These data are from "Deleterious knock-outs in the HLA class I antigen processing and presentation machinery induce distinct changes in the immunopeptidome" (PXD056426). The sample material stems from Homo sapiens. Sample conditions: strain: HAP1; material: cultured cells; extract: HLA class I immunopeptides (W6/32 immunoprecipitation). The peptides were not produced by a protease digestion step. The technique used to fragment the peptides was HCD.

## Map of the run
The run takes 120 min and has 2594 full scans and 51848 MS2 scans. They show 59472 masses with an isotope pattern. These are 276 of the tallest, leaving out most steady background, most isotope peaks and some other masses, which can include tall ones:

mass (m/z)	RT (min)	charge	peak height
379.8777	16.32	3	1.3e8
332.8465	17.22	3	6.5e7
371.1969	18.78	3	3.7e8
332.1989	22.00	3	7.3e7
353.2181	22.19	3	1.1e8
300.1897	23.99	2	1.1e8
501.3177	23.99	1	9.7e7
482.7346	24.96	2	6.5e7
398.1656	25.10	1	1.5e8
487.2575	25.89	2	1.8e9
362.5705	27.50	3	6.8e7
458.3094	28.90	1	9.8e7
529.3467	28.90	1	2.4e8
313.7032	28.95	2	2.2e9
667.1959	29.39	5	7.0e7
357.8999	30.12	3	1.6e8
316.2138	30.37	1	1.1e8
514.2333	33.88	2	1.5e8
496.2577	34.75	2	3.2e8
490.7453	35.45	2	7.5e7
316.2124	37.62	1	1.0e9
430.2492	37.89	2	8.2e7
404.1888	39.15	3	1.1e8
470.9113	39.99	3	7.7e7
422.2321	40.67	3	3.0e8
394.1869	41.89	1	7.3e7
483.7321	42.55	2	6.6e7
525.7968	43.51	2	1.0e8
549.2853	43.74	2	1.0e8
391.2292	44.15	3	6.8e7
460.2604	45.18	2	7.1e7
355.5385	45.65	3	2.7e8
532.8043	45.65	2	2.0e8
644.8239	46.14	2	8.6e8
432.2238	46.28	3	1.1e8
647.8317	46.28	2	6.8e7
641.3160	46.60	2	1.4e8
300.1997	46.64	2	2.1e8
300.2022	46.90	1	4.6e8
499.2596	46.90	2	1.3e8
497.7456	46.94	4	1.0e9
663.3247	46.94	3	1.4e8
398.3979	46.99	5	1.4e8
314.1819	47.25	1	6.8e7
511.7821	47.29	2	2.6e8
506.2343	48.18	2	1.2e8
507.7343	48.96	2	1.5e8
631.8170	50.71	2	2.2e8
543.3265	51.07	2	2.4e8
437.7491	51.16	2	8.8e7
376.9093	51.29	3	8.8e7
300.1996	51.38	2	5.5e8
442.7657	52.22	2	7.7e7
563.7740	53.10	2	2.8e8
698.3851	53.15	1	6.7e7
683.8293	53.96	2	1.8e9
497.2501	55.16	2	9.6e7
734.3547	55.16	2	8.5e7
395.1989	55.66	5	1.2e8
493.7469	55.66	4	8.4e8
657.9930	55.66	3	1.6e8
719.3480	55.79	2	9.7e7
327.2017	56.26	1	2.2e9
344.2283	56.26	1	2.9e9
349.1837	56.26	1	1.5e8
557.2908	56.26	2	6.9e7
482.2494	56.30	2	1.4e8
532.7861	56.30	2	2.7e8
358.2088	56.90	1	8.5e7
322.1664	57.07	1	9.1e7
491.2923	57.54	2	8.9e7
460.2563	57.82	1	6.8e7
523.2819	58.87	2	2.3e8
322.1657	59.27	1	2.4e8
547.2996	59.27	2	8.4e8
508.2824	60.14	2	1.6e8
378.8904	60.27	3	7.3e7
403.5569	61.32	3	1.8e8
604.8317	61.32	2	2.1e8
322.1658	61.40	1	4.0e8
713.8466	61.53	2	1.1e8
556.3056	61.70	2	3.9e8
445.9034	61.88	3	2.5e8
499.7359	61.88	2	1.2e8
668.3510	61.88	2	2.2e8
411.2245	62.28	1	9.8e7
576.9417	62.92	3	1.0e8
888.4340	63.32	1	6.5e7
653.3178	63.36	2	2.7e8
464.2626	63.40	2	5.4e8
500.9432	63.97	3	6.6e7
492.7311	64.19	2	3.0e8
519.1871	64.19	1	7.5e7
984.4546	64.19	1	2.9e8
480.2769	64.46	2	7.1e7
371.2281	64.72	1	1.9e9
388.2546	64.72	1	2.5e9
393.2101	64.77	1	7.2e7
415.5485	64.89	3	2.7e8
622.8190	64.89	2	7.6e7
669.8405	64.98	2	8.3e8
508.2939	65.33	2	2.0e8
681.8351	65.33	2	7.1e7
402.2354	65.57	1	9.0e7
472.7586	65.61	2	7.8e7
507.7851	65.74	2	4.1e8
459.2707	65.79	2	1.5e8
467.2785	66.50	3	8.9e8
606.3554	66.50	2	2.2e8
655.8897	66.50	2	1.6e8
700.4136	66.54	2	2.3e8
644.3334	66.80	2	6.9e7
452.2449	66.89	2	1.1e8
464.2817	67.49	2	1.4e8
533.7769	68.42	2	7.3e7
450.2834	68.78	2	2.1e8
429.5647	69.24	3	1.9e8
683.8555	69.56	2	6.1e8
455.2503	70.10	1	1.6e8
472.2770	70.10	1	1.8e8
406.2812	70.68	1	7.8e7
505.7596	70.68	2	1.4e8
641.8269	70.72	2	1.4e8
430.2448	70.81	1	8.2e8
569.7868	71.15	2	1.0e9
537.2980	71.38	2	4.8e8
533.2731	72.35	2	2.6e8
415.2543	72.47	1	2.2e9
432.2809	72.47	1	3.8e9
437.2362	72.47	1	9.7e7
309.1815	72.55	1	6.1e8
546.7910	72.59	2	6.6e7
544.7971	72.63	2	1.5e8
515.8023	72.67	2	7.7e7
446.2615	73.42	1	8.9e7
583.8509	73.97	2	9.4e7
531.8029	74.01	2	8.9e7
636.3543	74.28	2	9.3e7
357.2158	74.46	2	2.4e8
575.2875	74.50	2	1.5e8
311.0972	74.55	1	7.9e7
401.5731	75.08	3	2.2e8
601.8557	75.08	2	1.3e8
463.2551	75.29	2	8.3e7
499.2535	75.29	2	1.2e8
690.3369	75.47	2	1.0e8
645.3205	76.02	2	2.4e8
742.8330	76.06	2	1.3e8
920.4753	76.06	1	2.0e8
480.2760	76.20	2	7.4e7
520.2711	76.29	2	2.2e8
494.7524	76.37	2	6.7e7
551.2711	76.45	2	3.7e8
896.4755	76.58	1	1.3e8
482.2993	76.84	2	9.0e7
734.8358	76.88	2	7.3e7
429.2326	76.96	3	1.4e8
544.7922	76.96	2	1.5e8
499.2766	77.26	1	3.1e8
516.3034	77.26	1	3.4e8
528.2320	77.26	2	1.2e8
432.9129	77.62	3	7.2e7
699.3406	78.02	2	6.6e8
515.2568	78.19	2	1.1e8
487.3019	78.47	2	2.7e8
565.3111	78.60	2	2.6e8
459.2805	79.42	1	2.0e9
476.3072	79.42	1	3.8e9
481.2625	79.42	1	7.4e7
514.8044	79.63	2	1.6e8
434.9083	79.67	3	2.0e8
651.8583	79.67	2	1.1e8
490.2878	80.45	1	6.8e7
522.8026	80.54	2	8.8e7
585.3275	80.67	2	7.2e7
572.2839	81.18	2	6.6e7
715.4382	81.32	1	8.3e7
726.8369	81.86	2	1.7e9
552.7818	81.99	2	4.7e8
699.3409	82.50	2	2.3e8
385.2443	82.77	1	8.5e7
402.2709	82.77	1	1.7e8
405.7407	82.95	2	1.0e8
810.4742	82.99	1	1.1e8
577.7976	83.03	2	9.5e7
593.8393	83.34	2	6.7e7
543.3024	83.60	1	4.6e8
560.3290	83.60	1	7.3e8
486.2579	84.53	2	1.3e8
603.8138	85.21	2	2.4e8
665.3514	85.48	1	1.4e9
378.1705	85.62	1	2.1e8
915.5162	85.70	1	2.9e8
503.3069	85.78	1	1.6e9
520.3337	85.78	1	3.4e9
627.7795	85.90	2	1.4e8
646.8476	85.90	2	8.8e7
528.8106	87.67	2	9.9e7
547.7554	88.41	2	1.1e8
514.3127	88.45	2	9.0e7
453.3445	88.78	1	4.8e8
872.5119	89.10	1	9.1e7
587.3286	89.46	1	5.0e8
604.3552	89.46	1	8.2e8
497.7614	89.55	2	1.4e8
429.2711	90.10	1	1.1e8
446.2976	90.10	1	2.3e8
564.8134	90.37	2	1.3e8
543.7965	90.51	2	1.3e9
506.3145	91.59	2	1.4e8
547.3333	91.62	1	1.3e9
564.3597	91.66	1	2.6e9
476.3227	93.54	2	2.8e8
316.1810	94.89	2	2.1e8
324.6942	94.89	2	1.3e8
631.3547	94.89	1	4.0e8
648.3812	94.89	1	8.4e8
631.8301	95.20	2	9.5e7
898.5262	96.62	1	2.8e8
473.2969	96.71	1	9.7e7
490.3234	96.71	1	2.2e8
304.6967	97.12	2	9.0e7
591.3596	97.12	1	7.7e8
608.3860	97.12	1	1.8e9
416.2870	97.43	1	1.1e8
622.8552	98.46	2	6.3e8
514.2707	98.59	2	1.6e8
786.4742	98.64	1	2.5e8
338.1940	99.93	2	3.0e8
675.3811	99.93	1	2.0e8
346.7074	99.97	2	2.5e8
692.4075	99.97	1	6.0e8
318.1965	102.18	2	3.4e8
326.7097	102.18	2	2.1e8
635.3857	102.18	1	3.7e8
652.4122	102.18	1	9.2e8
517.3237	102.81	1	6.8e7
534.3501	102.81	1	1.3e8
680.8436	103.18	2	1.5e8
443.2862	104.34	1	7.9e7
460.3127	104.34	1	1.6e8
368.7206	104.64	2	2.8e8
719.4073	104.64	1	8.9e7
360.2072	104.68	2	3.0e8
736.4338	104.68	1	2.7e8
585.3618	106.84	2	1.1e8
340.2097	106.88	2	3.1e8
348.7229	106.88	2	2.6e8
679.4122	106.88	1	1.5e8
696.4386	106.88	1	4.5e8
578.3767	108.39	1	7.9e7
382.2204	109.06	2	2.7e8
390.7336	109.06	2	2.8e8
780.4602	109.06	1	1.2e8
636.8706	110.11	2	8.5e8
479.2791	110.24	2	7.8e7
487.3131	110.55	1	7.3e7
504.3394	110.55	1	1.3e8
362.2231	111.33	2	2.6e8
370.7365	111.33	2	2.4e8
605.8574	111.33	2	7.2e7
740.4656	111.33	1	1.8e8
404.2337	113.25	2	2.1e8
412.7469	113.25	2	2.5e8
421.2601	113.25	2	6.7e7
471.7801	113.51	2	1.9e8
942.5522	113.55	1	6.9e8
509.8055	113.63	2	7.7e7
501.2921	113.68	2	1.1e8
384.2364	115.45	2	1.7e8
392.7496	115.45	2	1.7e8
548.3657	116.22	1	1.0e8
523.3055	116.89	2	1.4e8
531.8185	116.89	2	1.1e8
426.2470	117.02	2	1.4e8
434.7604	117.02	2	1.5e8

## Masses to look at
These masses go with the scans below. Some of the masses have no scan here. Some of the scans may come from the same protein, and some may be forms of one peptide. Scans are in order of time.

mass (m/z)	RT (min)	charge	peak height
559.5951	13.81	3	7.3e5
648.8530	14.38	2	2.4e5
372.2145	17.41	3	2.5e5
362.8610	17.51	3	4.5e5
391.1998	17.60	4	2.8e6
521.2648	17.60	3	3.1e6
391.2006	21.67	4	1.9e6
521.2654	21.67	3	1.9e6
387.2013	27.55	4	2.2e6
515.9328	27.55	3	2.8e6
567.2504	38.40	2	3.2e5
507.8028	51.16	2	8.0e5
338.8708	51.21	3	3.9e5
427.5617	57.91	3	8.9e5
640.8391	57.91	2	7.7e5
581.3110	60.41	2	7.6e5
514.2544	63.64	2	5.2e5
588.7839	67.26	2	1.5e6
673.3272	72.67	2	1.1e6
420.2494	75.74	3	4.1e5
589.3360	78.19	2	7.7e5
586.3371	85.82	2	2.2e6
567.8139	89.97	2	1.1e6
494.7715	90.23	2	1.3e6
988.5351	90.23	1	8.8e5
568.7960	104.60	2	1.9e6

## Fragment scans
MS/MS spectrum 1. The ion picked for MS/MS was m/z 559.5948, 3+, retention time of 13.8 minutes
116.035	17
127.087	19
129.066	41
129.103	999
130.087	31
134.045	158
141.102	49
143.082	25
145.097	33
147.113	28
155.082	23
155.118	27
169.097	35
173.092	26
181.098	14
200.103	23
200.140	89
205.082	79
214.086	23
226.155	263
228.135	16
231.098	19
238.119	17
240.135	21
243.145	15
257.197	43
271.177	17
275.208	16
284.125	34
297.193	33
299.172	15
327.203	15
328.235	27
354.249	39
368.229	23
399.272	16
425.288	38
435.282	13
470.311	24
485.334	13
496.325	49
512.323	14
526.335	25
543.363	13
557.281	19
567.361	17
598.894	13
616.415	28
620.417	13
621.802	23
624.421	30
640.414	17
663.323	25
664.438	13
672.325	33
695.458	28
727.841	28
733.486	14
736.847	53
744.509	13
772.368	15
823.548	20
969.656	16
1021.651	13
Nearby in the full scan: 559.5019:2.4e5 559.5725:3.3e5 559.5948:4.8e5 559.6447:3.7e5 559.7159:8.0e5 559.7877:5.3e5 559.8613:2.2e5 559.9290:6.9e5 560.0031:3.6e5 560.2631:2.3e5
Leading candidate: KNKESKDPADETEAD
How sure: 90%
Labelled peaks: y1-H2O at 116.04; y1 at 134.05; y2 at 205.08; b2 at 243.15; b10²⁺ at 557.28; b11²⁺ at 621.80; b12-H2O²⁺ at 663.32; b12²⁺ at 672.33; b13-H2O²⁺ at 727.84; b13²⁺ at 736.85; b14²⁺ at 772.37

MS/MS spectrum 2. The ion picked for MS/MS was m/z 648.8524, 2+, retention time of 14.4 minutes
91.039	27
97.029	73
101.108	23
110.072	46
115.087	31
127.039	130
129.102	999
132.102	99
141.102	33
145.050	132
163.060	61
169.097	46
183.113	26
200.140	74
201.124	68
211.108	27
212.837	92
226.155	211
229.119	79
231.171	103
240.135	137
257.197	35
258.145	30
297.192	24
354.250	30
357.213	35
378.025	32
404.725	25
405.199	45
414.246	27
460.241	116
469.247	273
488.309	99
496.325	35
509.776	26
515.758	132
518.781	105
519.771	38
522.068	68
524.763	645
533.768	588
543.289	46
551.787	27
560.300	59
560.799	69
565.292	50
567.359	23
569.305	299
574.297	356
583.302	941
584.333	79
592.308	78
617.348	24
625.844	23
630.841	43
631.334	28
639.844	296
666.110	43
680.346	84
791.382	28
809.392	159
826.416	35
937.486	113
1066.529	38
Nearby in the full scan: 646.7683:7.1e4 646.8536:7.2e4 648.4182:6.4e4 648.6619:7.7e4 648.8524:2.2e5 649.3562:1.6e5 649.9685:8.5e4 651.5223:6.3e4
Leading candidate: EKREHEKEVL
How sure: 99%
Labelled peaks: imm K at 101.11; imm H at 110.07; y1 at 132.10; EV-CO internal at 201.12; EV-H2O internal at 211.11; EV internal at 229.12; y2 at 231.17; b2-H2O at 240.14; b2 at 258.15; KEV internal at 357.21; b6²⁺ at 405.20; b3 at 414.25; b7-H2O²⁺ at 460.24; b7²⁺ at 469.25; y4 at 488.31; b8-H2O²⁺ at 524.76; b8²⁺ at 533.77; b4 at 543.29; b9-H2O²⁺ at 574.30; b9²⁺ at 583.30; y9²⁺ at 584.33; y5 at 617.35; p-H2O²⁺ at 639.84; b5 at 680.35; b6-H2O at 791.38; b6 at 809.39; b7 at 937.49; b8 at 1066.53

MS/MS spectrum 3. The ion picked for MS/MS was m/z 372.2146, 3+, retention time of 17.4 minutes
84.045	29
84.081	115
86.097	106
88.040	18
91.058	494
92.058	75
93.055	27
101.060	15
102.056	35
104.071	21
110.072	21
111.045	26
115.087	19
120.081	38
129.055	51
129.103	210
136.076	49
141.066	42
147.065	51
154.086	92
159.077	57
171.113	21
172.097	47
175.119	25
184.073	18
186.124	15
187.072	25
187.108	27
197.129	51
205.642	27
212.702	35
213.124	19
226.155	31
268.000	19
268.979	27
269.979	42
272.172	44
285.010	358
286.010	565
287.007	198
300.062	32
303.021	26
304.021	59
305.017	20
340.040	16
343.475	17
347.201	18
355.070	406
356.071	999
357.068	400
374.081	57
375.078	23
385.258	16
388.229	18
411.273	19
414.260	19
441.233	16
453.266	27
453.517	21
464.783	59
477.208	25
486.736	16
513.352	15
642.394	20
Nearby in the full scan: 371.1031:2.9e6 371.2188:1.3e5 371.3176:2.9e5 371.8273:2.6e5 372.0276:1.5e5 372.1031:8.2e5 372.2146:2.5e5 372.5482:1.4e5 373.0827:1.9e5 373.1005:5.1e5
Leading candidate: GETGKEKLPR
How sure: 90%
Labelled peaks: imm E-H2O at 84.05; imm K-NH3 at 84.08; imm L/I at 86.10; imm E at 102.06; a2 at 159.08; y1 at 175.12; b2 at 187.07; y2 at 272.17; y3 at 385.26; y7²⁺ at 414.26; y8²⁺ at 464.78; y4 at 513.35; y5 at 642.39

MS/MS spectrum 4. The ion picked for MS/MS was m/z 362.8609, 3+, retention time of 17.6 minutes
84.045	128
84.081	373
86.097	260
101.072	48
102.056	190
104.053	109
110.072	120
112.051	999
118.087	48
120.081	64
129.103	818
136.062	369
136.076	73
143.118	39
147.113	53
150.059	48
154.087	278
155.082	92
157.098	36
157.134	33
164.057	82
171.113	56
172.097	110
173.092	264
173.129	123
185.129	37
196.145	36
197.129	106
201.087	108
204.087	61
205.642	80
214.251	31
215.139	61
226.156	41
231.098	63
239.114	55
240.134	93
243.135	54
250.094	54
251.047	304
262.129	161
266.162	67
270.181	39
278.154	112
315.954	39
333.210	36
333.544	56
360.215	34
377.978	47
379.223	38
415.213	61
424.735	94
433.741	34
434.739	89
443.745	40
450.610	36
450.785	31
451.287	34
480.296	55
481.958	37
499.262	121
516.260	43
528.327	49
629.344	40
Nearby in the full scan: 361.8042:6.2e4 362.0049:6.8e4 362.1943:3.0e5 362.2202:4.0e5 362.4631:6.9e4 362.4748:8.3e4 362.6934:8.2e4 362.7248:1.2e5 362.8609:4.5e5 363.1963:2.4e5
Leading candidate: AEEKLTHKM
How sure: 99%
Labelled peaks: imm E-H2O at 84.05; imm K-NH3 at 84.08; imm L/I at 86.10; imm E at 102.06; imm M at 104.05; imm H at 110.07; y1 at 150.06; a2 at 173.09; b2 at 201.09; y2 at 278.15; y6²⁺ at 379.22; y3 at 415.21; y7-H2O²⁺ at 434.74; y7²⁺ at 443.75; y8-H2O²⁺ at 499.26; y4 at 516.26; y5 at 629.34

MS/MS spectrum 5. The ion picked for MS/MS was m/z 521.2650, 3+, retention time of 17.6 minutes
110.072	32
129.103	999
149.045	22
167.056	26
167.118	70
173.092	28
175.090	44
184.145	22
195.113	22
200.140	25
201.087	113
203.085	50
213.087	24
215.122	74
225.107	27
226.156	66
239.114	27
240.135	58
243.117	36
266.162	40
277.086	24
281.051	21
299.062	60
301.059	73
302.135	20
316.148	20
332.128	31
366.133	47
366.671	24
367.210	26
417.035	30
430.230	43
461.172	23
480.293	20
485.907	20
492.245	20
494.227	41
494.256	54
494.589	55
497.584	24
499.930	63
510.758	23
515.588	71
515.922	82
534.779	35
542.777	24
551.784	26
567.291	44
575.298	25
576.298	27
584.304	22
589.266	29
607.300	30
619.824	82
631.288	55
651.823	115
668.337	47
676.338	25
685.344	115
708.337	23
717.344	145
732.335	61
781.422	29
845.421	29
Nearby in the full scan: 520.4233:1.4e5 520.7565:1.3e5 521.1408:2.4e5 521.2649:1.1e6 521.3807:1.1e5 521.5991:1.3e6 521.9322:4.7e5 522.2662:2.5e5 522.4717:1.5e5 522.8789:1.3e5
Leading candidate: KMAEEKLTHKM[+15.9949]EA
How sure: 99%
Labelled peaks: imm H at 110.07; y2-H2O at 201.09; b2-NH3 at 243.12; y3-CH4SO at 302.14; y5²⁺ at 316.15; MAE internal at 332.13; y3 at 366.13; y6²⁺ at 366.67; THK internal at 367.21; y4-CH4SO at 430.23; MAEE internal at 461.17; KLTH internal at 480.29; y4 at 494.23; p-CH4SO³⁺ at 499.93; p-NH3³⁺ at 515.59; p-NH3³⁺ M+1 at 515.92; b9²⁺ at 534.78; y9-H2O²⁺ at 542.78; y9²⁺ at 551.78; y5-CH4SO at 567.29; b5 at 589.27; y10-H2O²⁺ at 607.30; y11-CH4SO²⁺ at 619.82; y5 at 631.29; y11²⁺ at 651.82; y6-CH4SO at 668.34; y12-CH4SO²⁺ at 685.34; y12-H2O²⁺ at 708.34; y12²⁺ at 717.34; y6 at 732.34; y7-CH4SO at 781.42; y7 at 845.42

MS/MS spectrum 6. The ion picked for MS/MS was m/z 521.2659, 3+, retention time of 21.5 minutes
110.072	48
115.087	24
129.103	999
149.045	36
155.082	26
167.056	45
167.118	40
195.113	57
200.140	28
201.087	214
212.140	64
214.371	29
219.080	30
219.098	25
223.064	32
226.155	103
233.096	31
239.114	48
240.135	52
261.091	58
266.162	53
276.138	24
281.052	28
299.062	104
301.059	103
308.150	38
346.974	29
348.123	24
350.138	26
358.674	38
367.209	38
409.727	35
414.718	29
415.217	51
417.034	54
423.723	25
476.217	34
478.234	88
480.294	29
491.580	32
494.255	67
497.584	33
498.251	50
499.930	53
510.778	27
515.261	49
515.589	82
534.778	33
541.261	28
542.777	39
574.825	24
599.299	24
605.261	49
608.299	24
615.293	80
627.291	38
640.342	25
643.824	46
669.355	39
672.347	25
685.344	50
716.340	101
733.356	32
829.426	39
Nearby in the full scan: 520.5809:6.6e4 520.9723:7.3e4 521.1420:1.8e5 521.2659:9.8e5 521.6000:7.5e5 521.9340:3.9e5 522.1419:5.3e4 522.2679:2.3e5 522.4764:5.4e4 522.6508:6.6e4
Leading candidate: KM[+15.9949]AEEKLTHKMEA
How sure: 99%
Labelled peaks: imm H at 110.07; y2-H2O at 201.09; b2-CH4SO at 212.14; y2 at 219.10; b2 at 276.14; y5²⁺ at 308.15; M[+15.9949]AE internal at 348.12; y3 at 350.14; y6²⁺ at 358.67; THK internal at 367.21; b7-H2O²⁺ at 414.72; y7²⁺ at 415.22; b7²⁺ at 423.72; b4 at 476.22; y4 at 478.23; KLTH internal at 480.29; THKM internal at 498.25; p-CH4SO³⁺ at 499.93; p-H2O³⁺ at 515.26; p-NH3³⁺ at 515.59; y9-H2O²⁺ at 534.78; b5-CH4SO at 541.26; b9²⁺ at 542.78; y10-H2O²⁺ at 599.30; b5 at 605.26; y5 at 615.29; y11²⁺ at 643.82; b6-CH4SO at 669.36; b11²⁺ at 672.35; y6 at 716.34; b6 at 733.36; y7 at 829.43

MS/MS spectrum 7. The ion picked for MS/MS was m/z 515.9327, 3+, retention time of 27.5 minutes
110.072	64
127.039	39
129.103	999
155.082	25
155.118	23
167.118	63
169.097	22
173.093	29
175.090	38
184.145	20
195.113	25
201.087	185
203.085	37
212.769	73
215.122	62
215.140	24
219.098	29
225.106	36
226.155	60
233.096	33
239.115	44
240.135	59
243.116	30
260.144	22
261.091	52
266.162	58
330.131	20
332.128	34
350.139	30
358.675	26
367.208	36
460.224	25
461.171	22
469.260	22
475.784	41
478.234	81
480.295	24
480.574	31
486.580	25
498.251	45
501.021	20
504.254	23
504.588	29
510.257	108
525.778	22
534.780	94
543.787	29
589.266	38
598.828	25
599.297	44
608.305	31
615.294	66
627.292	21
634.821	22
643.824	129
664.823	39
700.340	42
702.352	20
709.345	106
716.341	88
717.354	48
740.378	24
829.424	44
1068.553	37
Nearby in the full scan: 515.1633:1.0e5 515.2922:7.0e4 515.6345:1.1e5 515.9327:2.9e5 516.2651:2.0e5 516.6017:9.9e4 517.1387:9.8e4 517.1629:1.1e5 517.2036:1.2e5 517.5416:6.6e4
Relative to scan 5, the neutral mass is about 16.00 Da lighter. Recurring here: scan 5's b5 and b9²⁺. Moved by the same mass, divided by the ion's charge: scan 5's y3 to 350.14, y4 to 478.23, y5 to 615.29, y6 to 716.34, y6²⁺ to 358.68.
Leading candidate: KMAEEKLTHKMEA
How sure: 99%
Labelled peaks: imm H at 110.07; y2-H2O at 201.09; y2 at 219.10; b2-NH3 at 243.12; b2 at 260.14; AEE internal at 330.13; y3-H2O at 332.13; y3 at 350.14; y6²⁺ at 358.68; THK internal at 367.21; b4 at 460.22; MAEE internal at 461.17; y4 at 478.23; KLTH internal at 480.30; THKM internal at 498.25; p-NH3³⁺ at 510.26; b9-H2O²⁺ at 525.78; b9²⁺ at 534.78; y9²⁺ at 543.79; b5 at 589.27; b10²⁺ at 598.83; y10-H2O²⁺ at 599.30; y10²⁺ at 608.31; y5 at 615.29; y11-H2O²⁺ at 634.82; y11²⁺ at 643.82; b6-NH3 at 700.34; y12²⁺ at 709.35; y6 at 716.34; b6 at 717.35; y7 at 829.42; b9 at 1068.55

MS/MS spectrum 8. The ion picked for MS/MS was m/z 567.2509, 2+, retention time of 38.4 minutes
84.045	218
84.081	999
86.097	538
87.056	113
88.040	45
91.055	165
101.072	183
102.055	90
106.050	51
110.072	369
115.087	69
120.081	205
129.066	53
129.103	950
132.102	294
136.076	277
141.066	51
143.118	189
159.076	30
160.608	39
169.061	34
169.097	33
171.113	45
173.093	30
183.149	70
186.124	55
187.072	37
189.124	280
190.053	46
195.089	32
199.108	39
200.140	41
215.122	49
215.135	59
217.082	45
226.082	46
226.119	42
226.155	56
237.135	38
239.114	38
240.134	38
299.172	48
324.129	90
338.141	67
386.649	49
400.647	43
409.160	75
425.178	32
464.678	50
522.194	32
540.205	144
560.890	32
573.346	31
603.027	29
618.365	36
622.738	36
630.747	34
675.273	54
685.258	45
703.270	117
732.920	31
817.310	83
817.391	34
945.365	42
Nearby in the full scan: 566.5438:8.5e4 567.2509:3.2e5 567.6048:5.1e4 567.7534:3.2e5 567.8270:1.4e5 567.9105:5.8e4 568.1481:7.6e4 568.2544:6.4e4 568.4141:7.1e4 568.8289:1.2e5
Leading candidate: GEHTDYNQGL
How sure: 99%
Labelled peaks: imm E-H2O at 84.05; imm L/I at 86.10; imm N at 87.06; imm D at 88.04; imm Q at 101.07; imm E at 102.06; imm H at 110.07; y1 at 132.10; imm Y at 136.08; a2 at 159.08; b2-H2O at 169.06; y2-H2O at 171.11; b2 at 187.07; y2 at 189.12; y3-H2O at 299.17; b3 at 324.13; b7-NH3²⁺ at 400.65; b7²⁺ at 409.16; b4 at 425.18; b8-NH3²⁺ at 464.68; b5-H2O at 522.19; b5 at 540.21; a6 at 675.27; b6-H2O at 685.26; b6 at 703.27; b7 at 817.31; b8 at 945.37

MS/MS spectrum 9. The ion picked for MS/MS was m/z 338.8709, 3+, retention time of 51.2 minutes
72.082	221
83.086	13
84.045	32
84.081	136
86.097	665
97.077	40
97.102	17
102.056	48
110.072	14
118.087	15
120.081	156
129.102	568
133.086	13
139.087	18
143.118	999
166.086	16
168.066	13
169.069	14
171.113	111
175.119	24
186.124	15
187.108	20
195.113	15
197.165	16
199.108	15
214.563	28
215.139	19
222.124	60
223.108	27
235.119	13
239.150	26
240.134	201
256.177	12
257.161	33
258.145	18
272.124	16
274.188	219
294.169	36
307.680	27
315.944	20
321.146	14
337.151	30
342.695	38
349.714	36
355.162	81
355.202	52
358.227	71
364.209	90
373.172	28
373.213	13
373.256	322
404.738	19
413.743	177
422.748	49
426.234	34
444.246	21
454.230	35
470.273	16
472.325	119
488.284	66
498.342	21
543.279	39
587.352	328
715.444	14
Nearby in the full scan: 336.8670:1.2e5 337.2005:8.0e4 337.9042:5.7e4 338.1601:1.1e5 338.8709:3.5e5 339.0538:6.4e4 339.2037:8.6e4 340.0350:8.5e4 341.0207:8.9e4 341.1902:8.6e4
Leading candidate: GLEKDVVRV
How sure: 99%
Labelled peaks: imm V at 72.08; imm E-H2O at 84.05; imm K-NH3 at 84.08; imm L/I at 86.10; imm E at 102.06; y1 at 118.09; a2 at 143.12; b2 at 171.11; EK-H2O internal at 240.13; y2-H2O at 256.18; y2-NH3 at 257.16; EK internal at 258.15; y2 at 274.19; y6-NH3²⁺ at 349.71; EKD-H2O internal at 355.16; y6²⁺ at 358.23; EKD internal at 373.17; y3 at 373.26; y7-H2O²⁺ at 413.74; y7²⁺ at 422.75; DVVR internal at 470.27; y4 at 472.33; b5 at 543.28; y5 at 587.35; y6 at 715.44

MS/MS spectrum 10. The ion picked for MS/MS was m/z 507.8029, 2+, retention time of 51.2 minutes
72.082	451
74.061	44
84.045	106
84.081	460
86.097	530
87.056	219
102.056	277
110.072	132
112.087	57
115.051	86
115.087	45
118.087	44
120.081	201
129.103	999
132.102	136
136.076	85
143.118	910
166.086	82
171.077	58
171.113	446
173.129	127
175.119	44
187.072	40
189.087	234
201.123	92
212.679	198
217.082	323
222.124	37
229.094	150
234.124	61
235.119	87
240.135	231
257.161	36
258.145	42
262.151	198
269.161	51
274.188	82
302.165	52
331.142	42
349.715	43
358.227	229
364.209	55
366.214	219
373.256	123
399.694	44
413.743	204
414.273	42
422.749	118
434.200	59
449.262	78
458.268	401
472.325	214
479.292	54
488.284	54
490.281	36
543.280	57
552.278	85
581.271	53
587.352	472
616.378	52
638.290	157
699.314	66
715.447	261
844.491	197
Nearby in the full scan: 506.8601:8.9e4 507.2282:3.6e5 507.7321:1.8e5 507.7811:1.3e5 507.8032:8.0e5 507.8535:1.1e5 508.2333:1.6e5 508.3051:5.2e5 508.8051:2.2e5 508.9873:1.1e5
The same neutral mass as scan 9, at another charge and at about the same time. Recurring here: scan 9's y1, y2, y3, y4, y5, y6, y6²⁺ and y7²⁺.
Leading candidate: GLEKDVVRV
How sure: 99%
Labelled peaks: imm V at 72.08; imm E-H2O at 84.05; imm K-NH3 at 84.08; imm L/I at 86.10; imm E at 102.06; imm R-NH3 at 112.09; y1 at 118.09; a2 at 143.12; b2 at 171.11; EK-H2O internal at 240.14; y2-NH3 at 257.16; EK internal at 258.15; y2 at 274.19; y6-NH3²⁺ at 349.72; y6²⁺ at 358.23; y3 at 373.26; y7-H2O²⁺ at 413.74; y7²⁺ at 422.75; b8²⁺ at 449.26; y4 at 472.33; y8²⁺ at 479.29; b5 at 543.28; y5 at 587.35; y6 at 715.45; y7 at 844.49

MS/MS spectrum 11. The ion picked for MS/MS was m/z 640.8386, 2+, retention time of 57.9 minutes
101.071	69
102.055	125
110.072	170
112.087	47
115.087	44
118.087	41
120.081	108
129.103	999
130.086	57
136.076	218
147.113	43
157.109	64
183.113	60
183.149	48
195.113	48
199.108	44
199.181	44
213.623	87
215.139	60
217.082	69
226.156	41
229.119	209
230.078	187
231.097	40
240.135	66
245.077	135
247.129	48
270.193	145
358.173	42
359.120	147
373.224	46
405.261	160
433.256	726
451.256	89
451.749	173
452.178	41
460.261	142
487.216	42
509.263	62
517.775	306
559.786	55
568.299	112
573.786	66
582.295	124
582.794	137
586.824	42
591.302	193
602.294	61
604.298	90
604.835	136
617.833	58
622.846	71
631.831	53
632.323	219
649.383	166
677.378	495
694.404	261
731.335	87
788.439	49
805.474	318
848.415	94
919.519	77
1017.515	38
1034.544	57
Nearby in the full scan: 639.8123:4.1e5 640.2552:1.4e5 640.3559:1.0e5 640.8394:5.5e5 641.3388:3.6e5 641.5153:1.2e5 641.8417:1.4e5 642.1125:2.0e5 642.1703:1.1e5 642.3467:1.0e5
Leading candidate: RLYPFKNDEV
How sure: 99%
Labelled peaks: imm E at 102.06; imm R-NH3 at 112.09; y1 at 118.09; imm F at 120.08; imm Y at 136.08; DE-CO internal at 217.08; y2-H2O at 229.12; ND internal at 230.08; DE internal at 245.08; y2 at 247.13; b2 at 270.19; KND internal at 358.17; NDE internal at 359.12; PFK internal at 373.22; a3 at 405.26; b3 at 433.26; b7-H2O²⁺ at 451.26; b7-NH3²⁺ at 451.75; b7²⁺ at 460.26; KNDE internal at 487.22; b8-NH3²⁺ at 509.26; b8²⁺ at 517.78; b9-NH3²⁺ at 573.79; b9²⁺ at 582.30; b9²⁺ M+1 at 582.79; PFKND internal at 602.29; y5 at 604.30; p-H2O²⁺ at 631.83; p-NH3²⁺ at 632.32; a5 at 649.38; b5 at 677.38; PFKNDE internal at 731.34; b6-NH3 at 788.44; b6 at 805.47; y7 at 848.42; b7 at 919.52; b8-NH3 at 1017.52; b8 at 1034.54

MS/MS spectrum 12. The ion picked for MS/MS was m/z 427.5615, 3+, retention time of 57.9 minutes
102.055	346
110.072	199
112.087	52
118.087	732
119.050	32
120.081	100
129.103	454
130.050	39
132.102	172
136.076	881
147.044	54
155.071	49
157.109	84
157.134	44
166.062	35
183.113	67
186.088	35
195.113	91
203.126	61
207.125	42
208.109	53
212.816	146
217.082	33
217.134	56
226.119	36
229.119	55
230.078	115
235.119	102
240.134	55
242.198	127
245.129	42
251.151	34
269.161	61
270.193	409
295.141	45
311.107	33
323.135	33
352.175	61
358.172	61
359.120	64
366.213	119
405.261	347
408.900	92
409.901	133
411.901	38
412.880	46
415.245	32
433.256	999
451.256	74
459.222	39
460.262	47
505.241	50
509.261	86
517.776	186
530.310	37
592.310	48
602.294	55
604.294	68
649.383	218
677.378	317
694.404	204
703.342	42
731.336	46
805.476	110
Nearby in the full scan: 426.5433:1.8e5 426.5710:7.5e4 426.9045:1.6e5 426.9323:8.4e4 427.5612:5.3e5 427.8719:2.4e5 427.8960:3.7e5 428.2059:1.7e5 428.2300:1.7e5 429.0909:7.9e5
The same neutral mass as scan 11, at another charge and at about the same time. Shared peaks include scan 11's b2, b3, b5, b6, b7²⁺, b8²⁺, y1 and y5.
Leading candidate: RLYPFKNDEV
How sure: 99%
Labelled peaks: imm E at 102.06; imm R-NH3 at 112.09; y1 at 118.09; imm F at 120.08; imm Y at 136.08; b3²⁺ at 217.13; y2-H2O at 229.12; ND internal at 230.08; a2 at 242.20; PF internal at 245.13; b2 at 270.19; KND internal at 358.17; NDE internal at 359.12; a3 at 405.26; b3-H2O at 415.25; b3 at 433.26; b7-H2O²⁺ at 451.26; b7²⁺ at 460.26; FKND internal at 505.24; b8-NH3²⁺ at 509.26; b8²⁺ at 517.78; b4 at 530.31; PFKND internal at 602.29; y5 at 604.29; a5 at 649.38; b5 at 677.38; PFKNDE internal at 731.34; b6 at 805.48

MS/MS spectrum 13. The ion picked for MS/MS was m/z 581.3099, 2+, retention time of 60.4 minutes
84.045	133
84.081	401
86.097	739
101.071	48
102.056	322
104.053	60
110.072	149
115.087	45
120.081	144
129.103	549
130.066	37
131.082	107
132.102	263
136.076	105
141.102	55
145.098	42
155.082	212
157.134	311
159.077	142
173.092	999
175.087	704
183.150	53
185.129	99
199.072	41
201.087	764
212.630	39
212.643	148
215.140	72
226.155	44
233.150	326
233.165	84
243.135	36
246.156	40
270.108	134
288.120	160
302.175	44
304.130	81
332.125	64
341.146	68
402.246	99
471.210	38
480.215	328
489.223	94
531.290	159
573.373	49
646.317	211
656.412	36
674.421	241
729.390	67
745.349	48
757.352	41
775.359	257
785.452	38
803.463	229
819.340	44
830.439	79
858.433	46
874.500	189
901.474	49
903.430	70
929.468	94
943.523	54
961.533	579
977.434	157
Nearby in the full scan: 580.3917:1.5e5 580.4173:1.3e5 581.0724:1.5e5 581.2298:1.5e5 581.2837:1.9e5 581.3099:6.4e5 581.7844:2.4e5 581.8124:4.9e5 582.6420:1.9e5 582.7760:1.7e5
Leading candidate: AESAETRIATL
How sure: 99%
Labelled peaks: imm E-H2O at 84.05; imm L/I at 86.10; imm E at 102.06; SA-CO internal at 131.08; y1 at 132.10; IA-CO internal at 157.13; SA internal at 159.08; a2 at 173.09; IA internal at 185.13; b2 at 201.09; y2-H2O at 215.14; y2 at 233.15; b3-H2O at 270.11; b3 at 288.12; b4-H2O at 341.15; y5 at 573.37; y6-H2O at 656.41; y6 at 674.42; b7 at 745.35; y7-H2O at 785.45; y7 at 803.46; a8 at 830.44; b8 at 858.43; y8 at 874.50; a9 at 901.47; b9 at 929.47; y9-H2O at 943.52; y9 at 961.53

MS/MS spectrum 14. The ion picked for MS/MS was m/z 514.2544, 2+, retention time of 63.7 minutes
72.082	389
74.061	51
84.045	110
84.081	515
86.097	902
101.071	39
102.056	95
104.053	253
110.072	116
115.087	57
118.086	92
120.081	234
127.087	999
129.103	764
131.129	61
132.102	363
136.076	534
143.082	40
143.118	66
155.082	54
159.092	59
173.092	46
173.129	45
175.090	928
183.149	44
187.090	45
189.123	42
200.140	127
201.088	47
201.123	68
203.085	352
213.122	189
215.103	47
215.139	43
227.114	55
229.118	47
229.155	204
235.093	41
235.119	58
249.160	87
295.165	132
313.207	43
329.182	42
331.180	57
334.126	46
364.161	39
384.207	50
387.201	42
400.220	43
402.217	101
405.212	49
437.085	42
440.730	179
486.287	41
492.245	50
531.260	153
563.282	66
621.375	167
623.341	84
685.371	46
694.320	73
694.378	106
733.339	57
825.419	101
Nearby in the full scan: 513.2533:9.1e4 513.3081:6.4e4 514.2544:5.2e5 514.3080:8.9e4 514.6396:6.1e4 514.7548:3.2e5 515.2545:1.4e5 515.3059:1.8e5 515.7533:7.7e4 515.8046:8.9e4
Leading candidate: AMMAKAEYL
How sure: 99%
Labelled peaks: imm E-H2O at 84.05; imm K-NH3 at 84.08; imm L/I at 86.10; imm E at 102.06; imm M at 104.05; y1 at 132.10; imm Y at 136.08; a2 at 175.09; b2 at 203.09; y2 at 295.17; KAE internal at 329.18; MAK internal at 331.18; b3 at 334.13; AKAE internal at 400.22; MAKA internal at 402.22; KAEY internal at 492.25; y5 at 623.34; y6 at 694.38; b7 at 733.34; y7 at 825.42

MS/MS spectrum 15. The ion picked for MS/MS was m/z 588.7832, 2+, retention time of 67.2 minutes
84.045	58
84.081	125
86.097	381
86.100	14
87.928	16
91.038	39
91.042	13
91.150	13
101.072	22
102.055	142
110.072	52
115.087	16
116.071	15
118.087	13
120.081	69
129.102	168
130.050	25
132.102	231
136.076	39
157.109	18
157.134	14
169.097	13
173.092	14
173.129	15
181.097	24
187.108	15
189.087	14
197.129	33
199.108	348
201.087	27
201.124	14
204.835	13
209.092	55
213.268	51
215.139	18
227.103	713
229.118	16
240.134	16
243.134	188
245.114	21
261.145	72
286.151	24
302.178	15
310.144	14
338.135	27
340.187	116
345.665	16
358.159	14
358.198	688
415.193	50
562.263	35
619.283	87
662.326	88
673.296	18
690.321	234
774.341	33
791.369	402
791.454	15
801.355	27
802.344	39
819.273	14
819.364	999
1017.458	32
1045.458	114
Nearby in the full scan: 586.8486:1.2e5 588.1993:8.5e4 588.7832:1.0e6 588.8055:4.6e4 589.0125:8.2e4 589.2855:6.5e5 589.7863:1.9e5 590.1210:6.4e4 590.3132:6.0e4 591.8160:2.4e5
Leading candidate: REEFGAEPEL
How sure: 99%
Labelled peaks: imm E-H2O at 84.05; imm L/I at 86.10; imm E at 102.06; imm F at 120.08; y1 at 132.10; AE-CO internal at 173.09; EP-CO internal at 199.11; AE internal at 201.09; EP-H2O internal at 209.09; EP internal at 227.10; y2-H2O at 243.13; y2 at 261.15; b2 at 286.15; b5²⁺ at 310.14; y3-H2O at 340.19; b6²⁺ at 345.67; y3 at 358.20; b3 at 415.19; b4 at 562.26; b5 at 619.28; a6 at 662.33; b6-NH3 at 673.30; b6 at 690.32; a7 at 791.37; b7-H2O at 801.36; b7-NH3 at 802.34; b7 at 819.36; a9 at 1017.46; b9 at 1045.46

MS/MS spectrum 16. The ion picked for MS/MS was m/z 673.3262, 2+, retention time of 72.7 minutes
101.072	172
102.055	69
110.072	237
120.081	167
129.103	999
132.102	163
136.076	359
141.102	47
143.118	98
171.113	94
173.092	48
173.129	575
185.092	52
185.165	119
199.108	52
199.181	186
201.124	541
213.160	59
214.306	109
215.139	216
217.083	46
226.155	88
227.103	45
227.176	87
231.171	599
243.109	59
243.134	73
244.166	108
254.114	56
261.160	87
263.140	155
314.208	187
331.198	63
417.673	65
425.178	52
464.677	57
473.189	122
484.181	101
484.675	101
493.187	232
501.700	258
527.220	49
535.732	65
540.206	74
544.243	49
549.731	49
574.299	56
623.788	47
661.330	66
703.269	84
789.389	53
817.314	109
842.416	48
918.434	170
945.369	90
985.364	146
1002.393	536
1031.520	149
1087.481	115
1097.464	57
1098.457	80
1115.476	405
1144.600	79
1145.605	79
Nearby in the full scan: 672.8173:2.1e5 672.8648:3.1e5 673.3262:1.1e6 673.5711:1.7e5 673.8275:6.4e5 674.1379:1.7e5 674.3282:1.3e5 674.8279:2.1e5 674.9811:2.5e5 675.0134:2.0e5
Compared with scan 8, this peptide measures about 212.15 Da heavier. Recurring here: that scan's b4, b5, b6, b7, b8 and y1.
Leading candidate: GEHTDYNQGLVL
How sure: 99%
Labelled peaks: imm Q at 101.07; imm E at 102.06; imm H at 110.07; y1 at 132.10; imm Y at 136.08; y2-H2O at 213.16; y2 at 231.17; b4 at 425.18; b8-NH3²⁺ at 464.68; b8²⁺ at 473.19; b9-NH3²⁺ at 493.19; b9²⁺ at 501.70; b5 at 540.21; b10-NH3²⁺ at 549.73; b6 at 703.27; b7 at 817.31; b8 at 945.37; b9-NH3 at 985.36; b9 at 1002.39; a10 at 1087.48; b10-H2O at 1097.46; b10-NH3 at 1098.46; b10 at 1115.48

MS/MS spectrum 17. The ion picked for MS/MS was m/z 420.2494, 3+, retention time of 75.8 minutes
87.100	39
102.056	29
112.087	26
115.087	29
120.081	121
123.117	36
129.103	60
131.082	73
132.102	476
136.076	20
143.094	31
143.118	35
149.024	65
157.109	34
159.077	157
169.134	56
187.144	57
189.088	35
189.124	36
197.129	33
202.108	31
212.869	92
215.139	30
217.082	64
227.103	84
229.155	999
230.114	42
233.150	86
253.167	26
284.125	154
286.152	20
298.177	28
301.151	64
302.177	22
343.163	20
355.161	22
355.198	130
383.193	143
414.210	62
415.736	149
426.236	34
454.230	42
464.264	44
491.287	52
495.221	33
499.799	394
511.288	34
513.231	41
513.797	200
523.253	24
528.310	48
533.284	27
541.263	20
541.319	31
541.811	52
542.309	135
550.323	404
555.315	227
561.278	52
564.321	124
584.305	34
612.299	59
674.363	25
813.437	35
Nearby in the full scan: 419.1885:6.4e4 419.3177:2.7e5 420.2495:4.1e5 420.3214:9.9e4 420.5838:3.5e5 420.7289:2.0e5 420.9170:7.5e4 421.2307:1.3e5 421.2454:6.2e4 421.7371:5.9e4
Leading candidate: REAGFLRPVTI
How sure: 99%
Labelled peaks: imm E at 102.06; imm R-NH3 at 112.09; imm F at 120.08; y1 at 132.10; y2-H2O at 215.14; y2 at 233.15; b2 at 286.15; PVT internal at 298.18; b4 at 414.21; b7²⁺ at 415.74; b8²⁺ at 464.26; b9²⁺ at 513.80; a5 at 533.28; b10-H2O²⁺ at 555.32; b5 at 561.28; b10²⁺ at 564.32; b6 at 674.36; b7-NH3 at 813.44

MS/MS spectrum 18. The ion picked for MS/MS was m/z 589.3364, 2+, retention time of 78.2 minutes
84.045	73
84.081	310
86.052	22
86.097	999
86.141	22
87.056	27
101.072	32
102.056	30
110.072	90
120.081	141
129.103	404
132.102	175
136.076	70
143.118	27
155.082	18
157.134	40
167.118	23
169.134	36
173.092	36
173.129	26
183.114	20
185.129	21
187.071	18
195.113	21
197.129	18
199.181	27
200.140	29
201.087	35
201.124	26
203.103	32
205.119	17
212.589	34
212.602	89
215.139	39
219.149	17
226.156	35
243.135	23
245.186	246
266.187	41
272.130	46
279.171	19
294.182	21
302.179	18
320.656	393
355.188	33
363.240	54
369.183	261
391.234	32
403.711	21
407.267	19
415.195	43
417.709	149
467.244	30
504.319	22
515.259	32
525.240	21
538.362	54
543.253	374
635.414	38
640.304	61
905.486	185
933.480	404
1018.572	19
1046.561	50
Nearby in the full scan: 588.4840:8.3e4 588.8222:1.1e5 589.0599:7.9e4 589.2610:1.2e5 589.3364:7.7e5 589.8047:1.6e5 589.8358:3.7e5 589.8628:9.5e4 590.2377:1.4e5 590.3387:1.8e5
Leading candidate: REEQPPPVLL
How sure: 99%
Labelled peaks: imm E-H2O at 84.05; imm L/I at 86.10; imm Q at 101.07; imm E at 102.06; y1 at 132.10; PP-CO internal at 167.12; PV-CO internal at 169.13; PP internal at 195.11; PV internal at 197.13; y2 at 245.19; PPV internal at 294.18; b5²⁺ at 320.66; b6²⁺ at 369.18; PPPV internal at 391.23; PPVL internal at 407.27; b3 at 415.20; b7²⁺ at 417.71; b8²⁺ at 467.24; PPPVL internal at 504.32; a4 at 515.26; b4-H2O at 525.24; y5 at 538.36; b4 at 543.25; y6 at 635.41; b5 at 640.30; a8 at 905.49; b8 at 933.48; a9 at 1018.57; b9 at 1046.56

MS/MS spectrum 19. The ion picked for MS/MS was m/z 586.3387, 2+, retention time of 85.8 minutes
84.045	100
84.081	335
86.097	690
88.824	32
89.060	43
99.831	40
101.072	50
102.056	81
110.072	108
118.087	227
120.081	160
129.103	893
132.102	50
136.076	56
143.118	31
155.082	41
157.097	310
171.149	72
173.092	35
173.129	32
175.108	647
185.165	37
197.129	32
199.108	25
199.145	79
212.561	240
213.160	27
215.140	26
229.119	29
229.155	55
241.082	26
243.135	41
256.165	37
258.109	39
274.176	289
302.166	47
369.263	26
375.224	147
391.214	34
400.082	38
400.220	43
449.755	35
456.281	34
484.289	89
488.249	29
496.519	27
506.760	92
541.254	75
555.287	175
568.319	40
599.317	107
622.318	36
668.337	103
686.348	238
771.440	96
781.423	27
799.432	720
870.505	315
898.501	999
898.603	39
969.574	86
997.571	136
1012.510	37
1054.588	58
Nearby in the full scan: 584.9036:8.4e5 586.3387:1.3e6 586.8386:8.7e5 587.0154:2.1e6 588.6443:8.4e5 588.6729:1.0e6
Leading candidate: RVIDDSLVVGV
How sure: 99%
Labelled peaks: imm L/I at 86.10; y1 at 118.09; y2-H2O at 157.10; VV-CO internal at 171.15; y2 at 175.11; VI-CO internal at 185.17; VV internal at 199.15; VI internal at 213.16; ID internal at 229.12; y3-H2O at 256.17; y3 at 274.18; b3 at 369.26; b7-H2O²⁺ at 391.21; b7²⁺ at 400.22; b8²⁺ at 449.76; b4 at 484.29; b5 at 599.32; b6-H2O at 668.34; b6 at 686.35; a7 at 771.44; b7-H2O at 781.42; b7 at 799.43; a8 at 870.51; b8 at 898.50; a9 at 969.57; b9 at 997.57; b10 at 1054.59

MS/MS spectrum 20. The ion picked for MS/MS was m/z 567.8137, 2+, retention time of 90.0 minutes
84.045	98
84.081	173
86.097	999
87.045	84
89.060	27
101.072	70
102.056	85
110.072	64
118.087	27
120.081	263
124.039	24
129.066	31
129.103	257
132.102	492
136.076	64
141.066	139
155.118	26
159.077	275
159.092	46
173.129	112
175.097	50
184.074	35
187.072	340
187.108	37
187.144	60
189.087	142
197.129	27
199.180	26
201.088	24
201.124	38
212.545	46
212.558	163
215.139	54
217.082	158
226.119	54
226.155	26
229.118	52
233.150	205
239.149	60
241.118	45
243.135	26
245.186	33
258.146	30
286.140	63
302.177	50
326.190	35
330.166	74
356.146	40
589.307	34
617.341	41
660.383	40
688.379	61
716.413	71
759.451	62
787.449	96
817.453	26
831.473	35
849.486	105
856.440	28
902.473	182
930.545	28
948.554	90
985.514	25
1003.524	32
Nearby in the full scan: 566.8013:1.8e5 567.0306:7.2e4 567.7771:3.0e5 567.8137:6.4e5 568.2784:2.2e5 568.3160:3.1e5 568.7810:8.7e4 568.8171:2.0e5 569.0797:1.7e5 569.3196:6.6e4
Leading candidate: GEVFRVVDTL
How sure: 99%
Labelled peaks: imm E-H2O at 84.05; imm L/I at 86.10; imm E at 102.06; imm F at 120.08; y1 at 132.10; a2 at 159.08; b2 at 187.07; DT-CO internal at 189.09; EV-CO internal at 201.12; y2-H2O at 215.14; DT internal at 217.08; EV internal at 229.12; y2 at 233.15; a3 at 258.15; b3 at 286.14; y3-H2O at 330.17; b5 at 589.31; a6 at 660.38; b6 at 688.38; a7 at 759.45; b7 at 787.45; y7-H2O at 831.47; y7 at 849.49; b8 at 902.47; y8-H2O at 930.55; y8 at 948.55; b9-H2O at 985.51; b9 at 1003.52

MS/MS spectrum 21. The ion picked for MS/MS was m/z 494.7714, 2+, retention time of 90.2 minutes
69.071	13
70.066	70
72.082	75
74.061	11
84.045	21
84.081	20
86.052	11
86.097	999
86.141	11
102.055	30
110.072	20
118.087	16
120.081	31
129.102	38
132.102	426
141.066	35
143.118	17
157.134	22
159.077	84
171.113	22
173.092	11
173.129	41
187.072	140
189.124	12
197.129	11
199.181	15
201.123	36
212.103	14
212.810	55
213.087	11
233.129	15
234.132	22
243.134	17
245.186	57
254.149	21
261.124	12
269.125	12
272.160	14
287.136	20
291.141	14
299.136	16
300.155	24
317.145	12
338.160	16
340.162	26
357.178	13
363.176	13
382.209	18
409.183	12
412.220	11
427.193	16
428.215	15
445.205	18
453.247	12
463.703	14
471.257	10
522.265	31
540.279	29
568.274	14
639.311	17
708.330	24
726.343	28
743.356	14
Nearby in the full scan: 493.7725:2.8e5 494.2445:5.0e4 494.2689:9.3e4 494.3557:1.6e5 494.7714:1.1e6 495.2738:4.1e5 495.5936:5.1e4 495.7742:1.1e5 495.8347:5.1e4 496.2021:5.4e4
Leading candidate: GELGAGTASIL
How sure: 99%
Labelled peaks: imm T at 74.06; imm E-H2O at 84.05; imm L/I at 86.10; imm E at 102.06; y1 at 132.10; LG-CO internal at 143.12; a2 at 159.08; LG internal at 171.11; TA internal at 173.09; SI-CO internal at 173.13; b2 at 187.07; SI internal at 201.12; EL internal at 243.13; y2 at 245.19; a3 at 272.16; GAGT internal at 287.14; b3 at 300.16; GTAS internal at 317.15; b4 at 357.18; b5 at 428.22; b7-H2O at 568.27; b8-H2O at 639.31; b9-H2O at 726.34

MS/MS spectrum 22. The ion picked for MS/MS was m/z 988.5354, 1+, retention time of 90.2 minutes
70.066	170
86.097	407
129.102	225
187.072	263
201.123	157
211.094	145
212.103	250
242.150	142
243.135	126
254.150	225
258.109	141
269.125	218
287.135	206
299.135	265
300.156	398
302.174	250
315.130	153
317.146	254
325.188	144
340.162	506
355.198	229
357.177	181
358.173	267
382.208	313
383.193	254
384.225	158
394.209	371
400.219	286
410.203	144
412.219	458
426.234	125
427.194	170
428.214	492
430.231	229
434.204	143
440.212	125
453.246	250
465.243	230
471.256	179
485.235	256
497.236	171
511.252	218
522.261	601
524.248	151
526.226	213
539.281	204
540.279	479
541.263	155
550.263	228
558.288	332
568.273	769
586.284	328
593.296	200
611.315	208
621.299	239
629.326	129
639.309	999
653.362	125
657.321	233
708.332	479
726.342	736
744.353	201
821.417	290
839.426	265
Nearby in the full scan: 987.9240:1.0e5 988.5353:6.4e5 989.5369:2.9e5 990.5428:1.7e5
Same neutral mass as scan 21, in a different charge state and at about the same time. Shared peaks include that scan's b2, b3, b4 and b5.
Leading candidate: GELGAGTASIL
How sure: 99%
Labelled peaks: imm L/I at 86.10; b2 at 187.07; LGA internal at 242.15; GAGT internal at 287.14; b3 at 300.16; GTAS internal at 317.15; b4 at 357.18; a5 at 400.22; b5-H2O at 410.20; b5 at 428.21; b6 at 485.24; a7 at 558.29; b7-H2O at 568.27; b7 at 586.28; a8 at 629.33; b8-H2O at 639.31; b8 at 657.32; b9-H2O at 726.34; b9 at 744.35; b10-H2O at 839.43

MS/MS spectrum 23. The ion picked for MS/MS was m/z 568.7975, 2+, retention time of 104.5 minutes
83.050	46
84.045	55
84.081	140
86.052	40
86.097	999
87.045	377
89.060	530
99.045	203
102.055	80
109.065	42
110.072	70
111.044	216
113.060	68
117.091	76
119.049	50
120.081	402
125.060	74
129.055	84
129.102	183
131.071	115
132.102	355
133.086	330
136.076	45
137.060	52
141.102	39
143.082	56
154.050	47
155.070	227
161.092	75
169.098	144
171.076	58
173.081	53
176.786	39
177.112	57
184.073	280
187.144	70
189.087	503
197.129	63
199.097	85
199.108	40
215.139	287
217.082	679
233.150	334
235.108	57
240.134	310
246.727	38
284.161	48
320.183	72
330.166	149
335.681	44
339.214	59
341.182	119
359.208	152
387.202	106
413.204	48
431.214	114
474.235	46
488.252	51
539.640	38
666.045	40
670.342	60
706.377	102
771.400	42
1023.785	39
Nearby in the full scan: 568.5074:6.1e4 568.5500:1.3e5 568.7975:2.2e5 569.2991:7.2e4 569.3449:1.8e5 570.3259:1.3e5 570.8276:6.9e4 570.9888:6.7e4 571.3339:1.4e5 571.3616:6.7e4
Leading candidate: SEITPAAFSTL
How sure: 99%
Labelled peaks: imm E-H2O at 84.05; imm L/I at 86.10; imm E at 102.06; imm F at 120.08; y1 at 132.10; PA-CO internal at 141.10; AA internal at 143.08; PA internal at 169.10; a2 at 189.09; TP internal at 199.11; y2-H2O at 215.14; b2 at 217.08; y2 at 233.15; FS internal at 235.11; PAA internal at 240.13; y3 at 320.18; b3 at 330.17; TPAA internal at 341.18; PAAF internal at 387.20; b4-H2O at 413.20; b4 at 431.21; PAAFS internal at 474.24; b7 at 670.34; y7 at 706.38

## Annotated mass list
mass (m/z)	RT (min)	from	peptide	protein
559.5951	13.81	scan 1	KNKESKDPADETEAD	STMN1
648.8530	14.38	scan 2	EKREHEKEVL	STMN1
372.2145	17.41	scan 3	GETGKEKLPR	RPS11
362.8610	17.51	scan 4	AEEKLTHKM	STMN1
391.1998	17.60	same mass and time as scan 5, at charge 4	KMAEEKLTHKM[+15.9949]EA	STMN1
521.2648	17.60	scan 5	KMAEEKLTHKM[+15.9949]EA	STMN1
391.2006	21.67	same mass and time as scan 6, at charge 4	KM[+15.9949]AEEKLTHKMEA	STMN1
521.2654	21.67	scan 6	KM[+15.9949]AEEKLTHKMEA	STMN1
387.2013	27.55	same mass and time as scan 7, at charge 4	KMAEEKLTHKMEA	STMN1
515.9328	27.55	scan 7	KMAEEKLTHKMEA	STMN1
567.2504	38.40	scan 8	GEHTDYNQGL	GALK1
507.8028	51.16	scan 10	GLEKDVVRV	POU5F1 (or a close relative)
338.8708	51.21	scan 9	GLEKDVVRV	POU5F1 (or a close relative)
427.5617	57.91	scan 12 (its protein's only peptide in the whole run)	RLYPFKNDEV	SNIP1 (rests on one peptide)
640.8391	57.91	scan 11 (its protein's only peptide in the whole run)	RLYPFKNDEV	SNIP1 (rests on one peptide)
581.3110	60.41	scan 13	AESAETRIATL	TRMT12
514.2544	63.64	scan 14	AMMAKAEYL	PSMD6
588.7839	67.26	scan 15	REEFGAEPEL	GALK1
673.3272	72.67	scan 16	GEHTDYNQGLVL	GALK1
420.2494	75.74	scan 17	REAGFLRPVTI	TJP1
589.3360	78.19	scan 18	REEQPPPVLL	NEURL4
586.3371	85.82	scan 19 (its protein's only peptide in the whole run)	RVIDDSLVVGV	FANCB (rests on one peptide)
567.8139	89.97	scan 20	GEVFRVVDTL	TJP1 (or a close relative)
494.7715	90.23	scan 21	GELGAGTASIL	NEURL4
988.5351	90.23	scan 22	GELGAGTASIL	NEURL4
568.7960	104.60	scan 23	SEITPAAFSTL	LRBA

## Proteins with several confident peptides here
- Scans 1, 2, 4, 5, 6 and 7: 4 peptides of Stathmin (STMN1, P16949). These scans cover residues 74-83, 95-107 and 135-149 of its 149 residues.
- Scans 8, 15 and 16: 3 peptides of Galactokinase (GALK1, P51570). These scans cover residues 21-30 and 42-53 of its 392 residues.
- Scans 17 and 20: 2 peptides of Tight junction protein 1 (TJP1, Q07157). These scans cover residues 540-549 and 639-649 of its 1748 residues. 1 of the peptides could also come from a close relative.
- Scans 18, 21 and 22: 2 peptides of Neuralized-like protein 4 (NEURL4, Q96JN8). These scans cover residues 1435-1445 and 1469-1478 of its 1562 residues.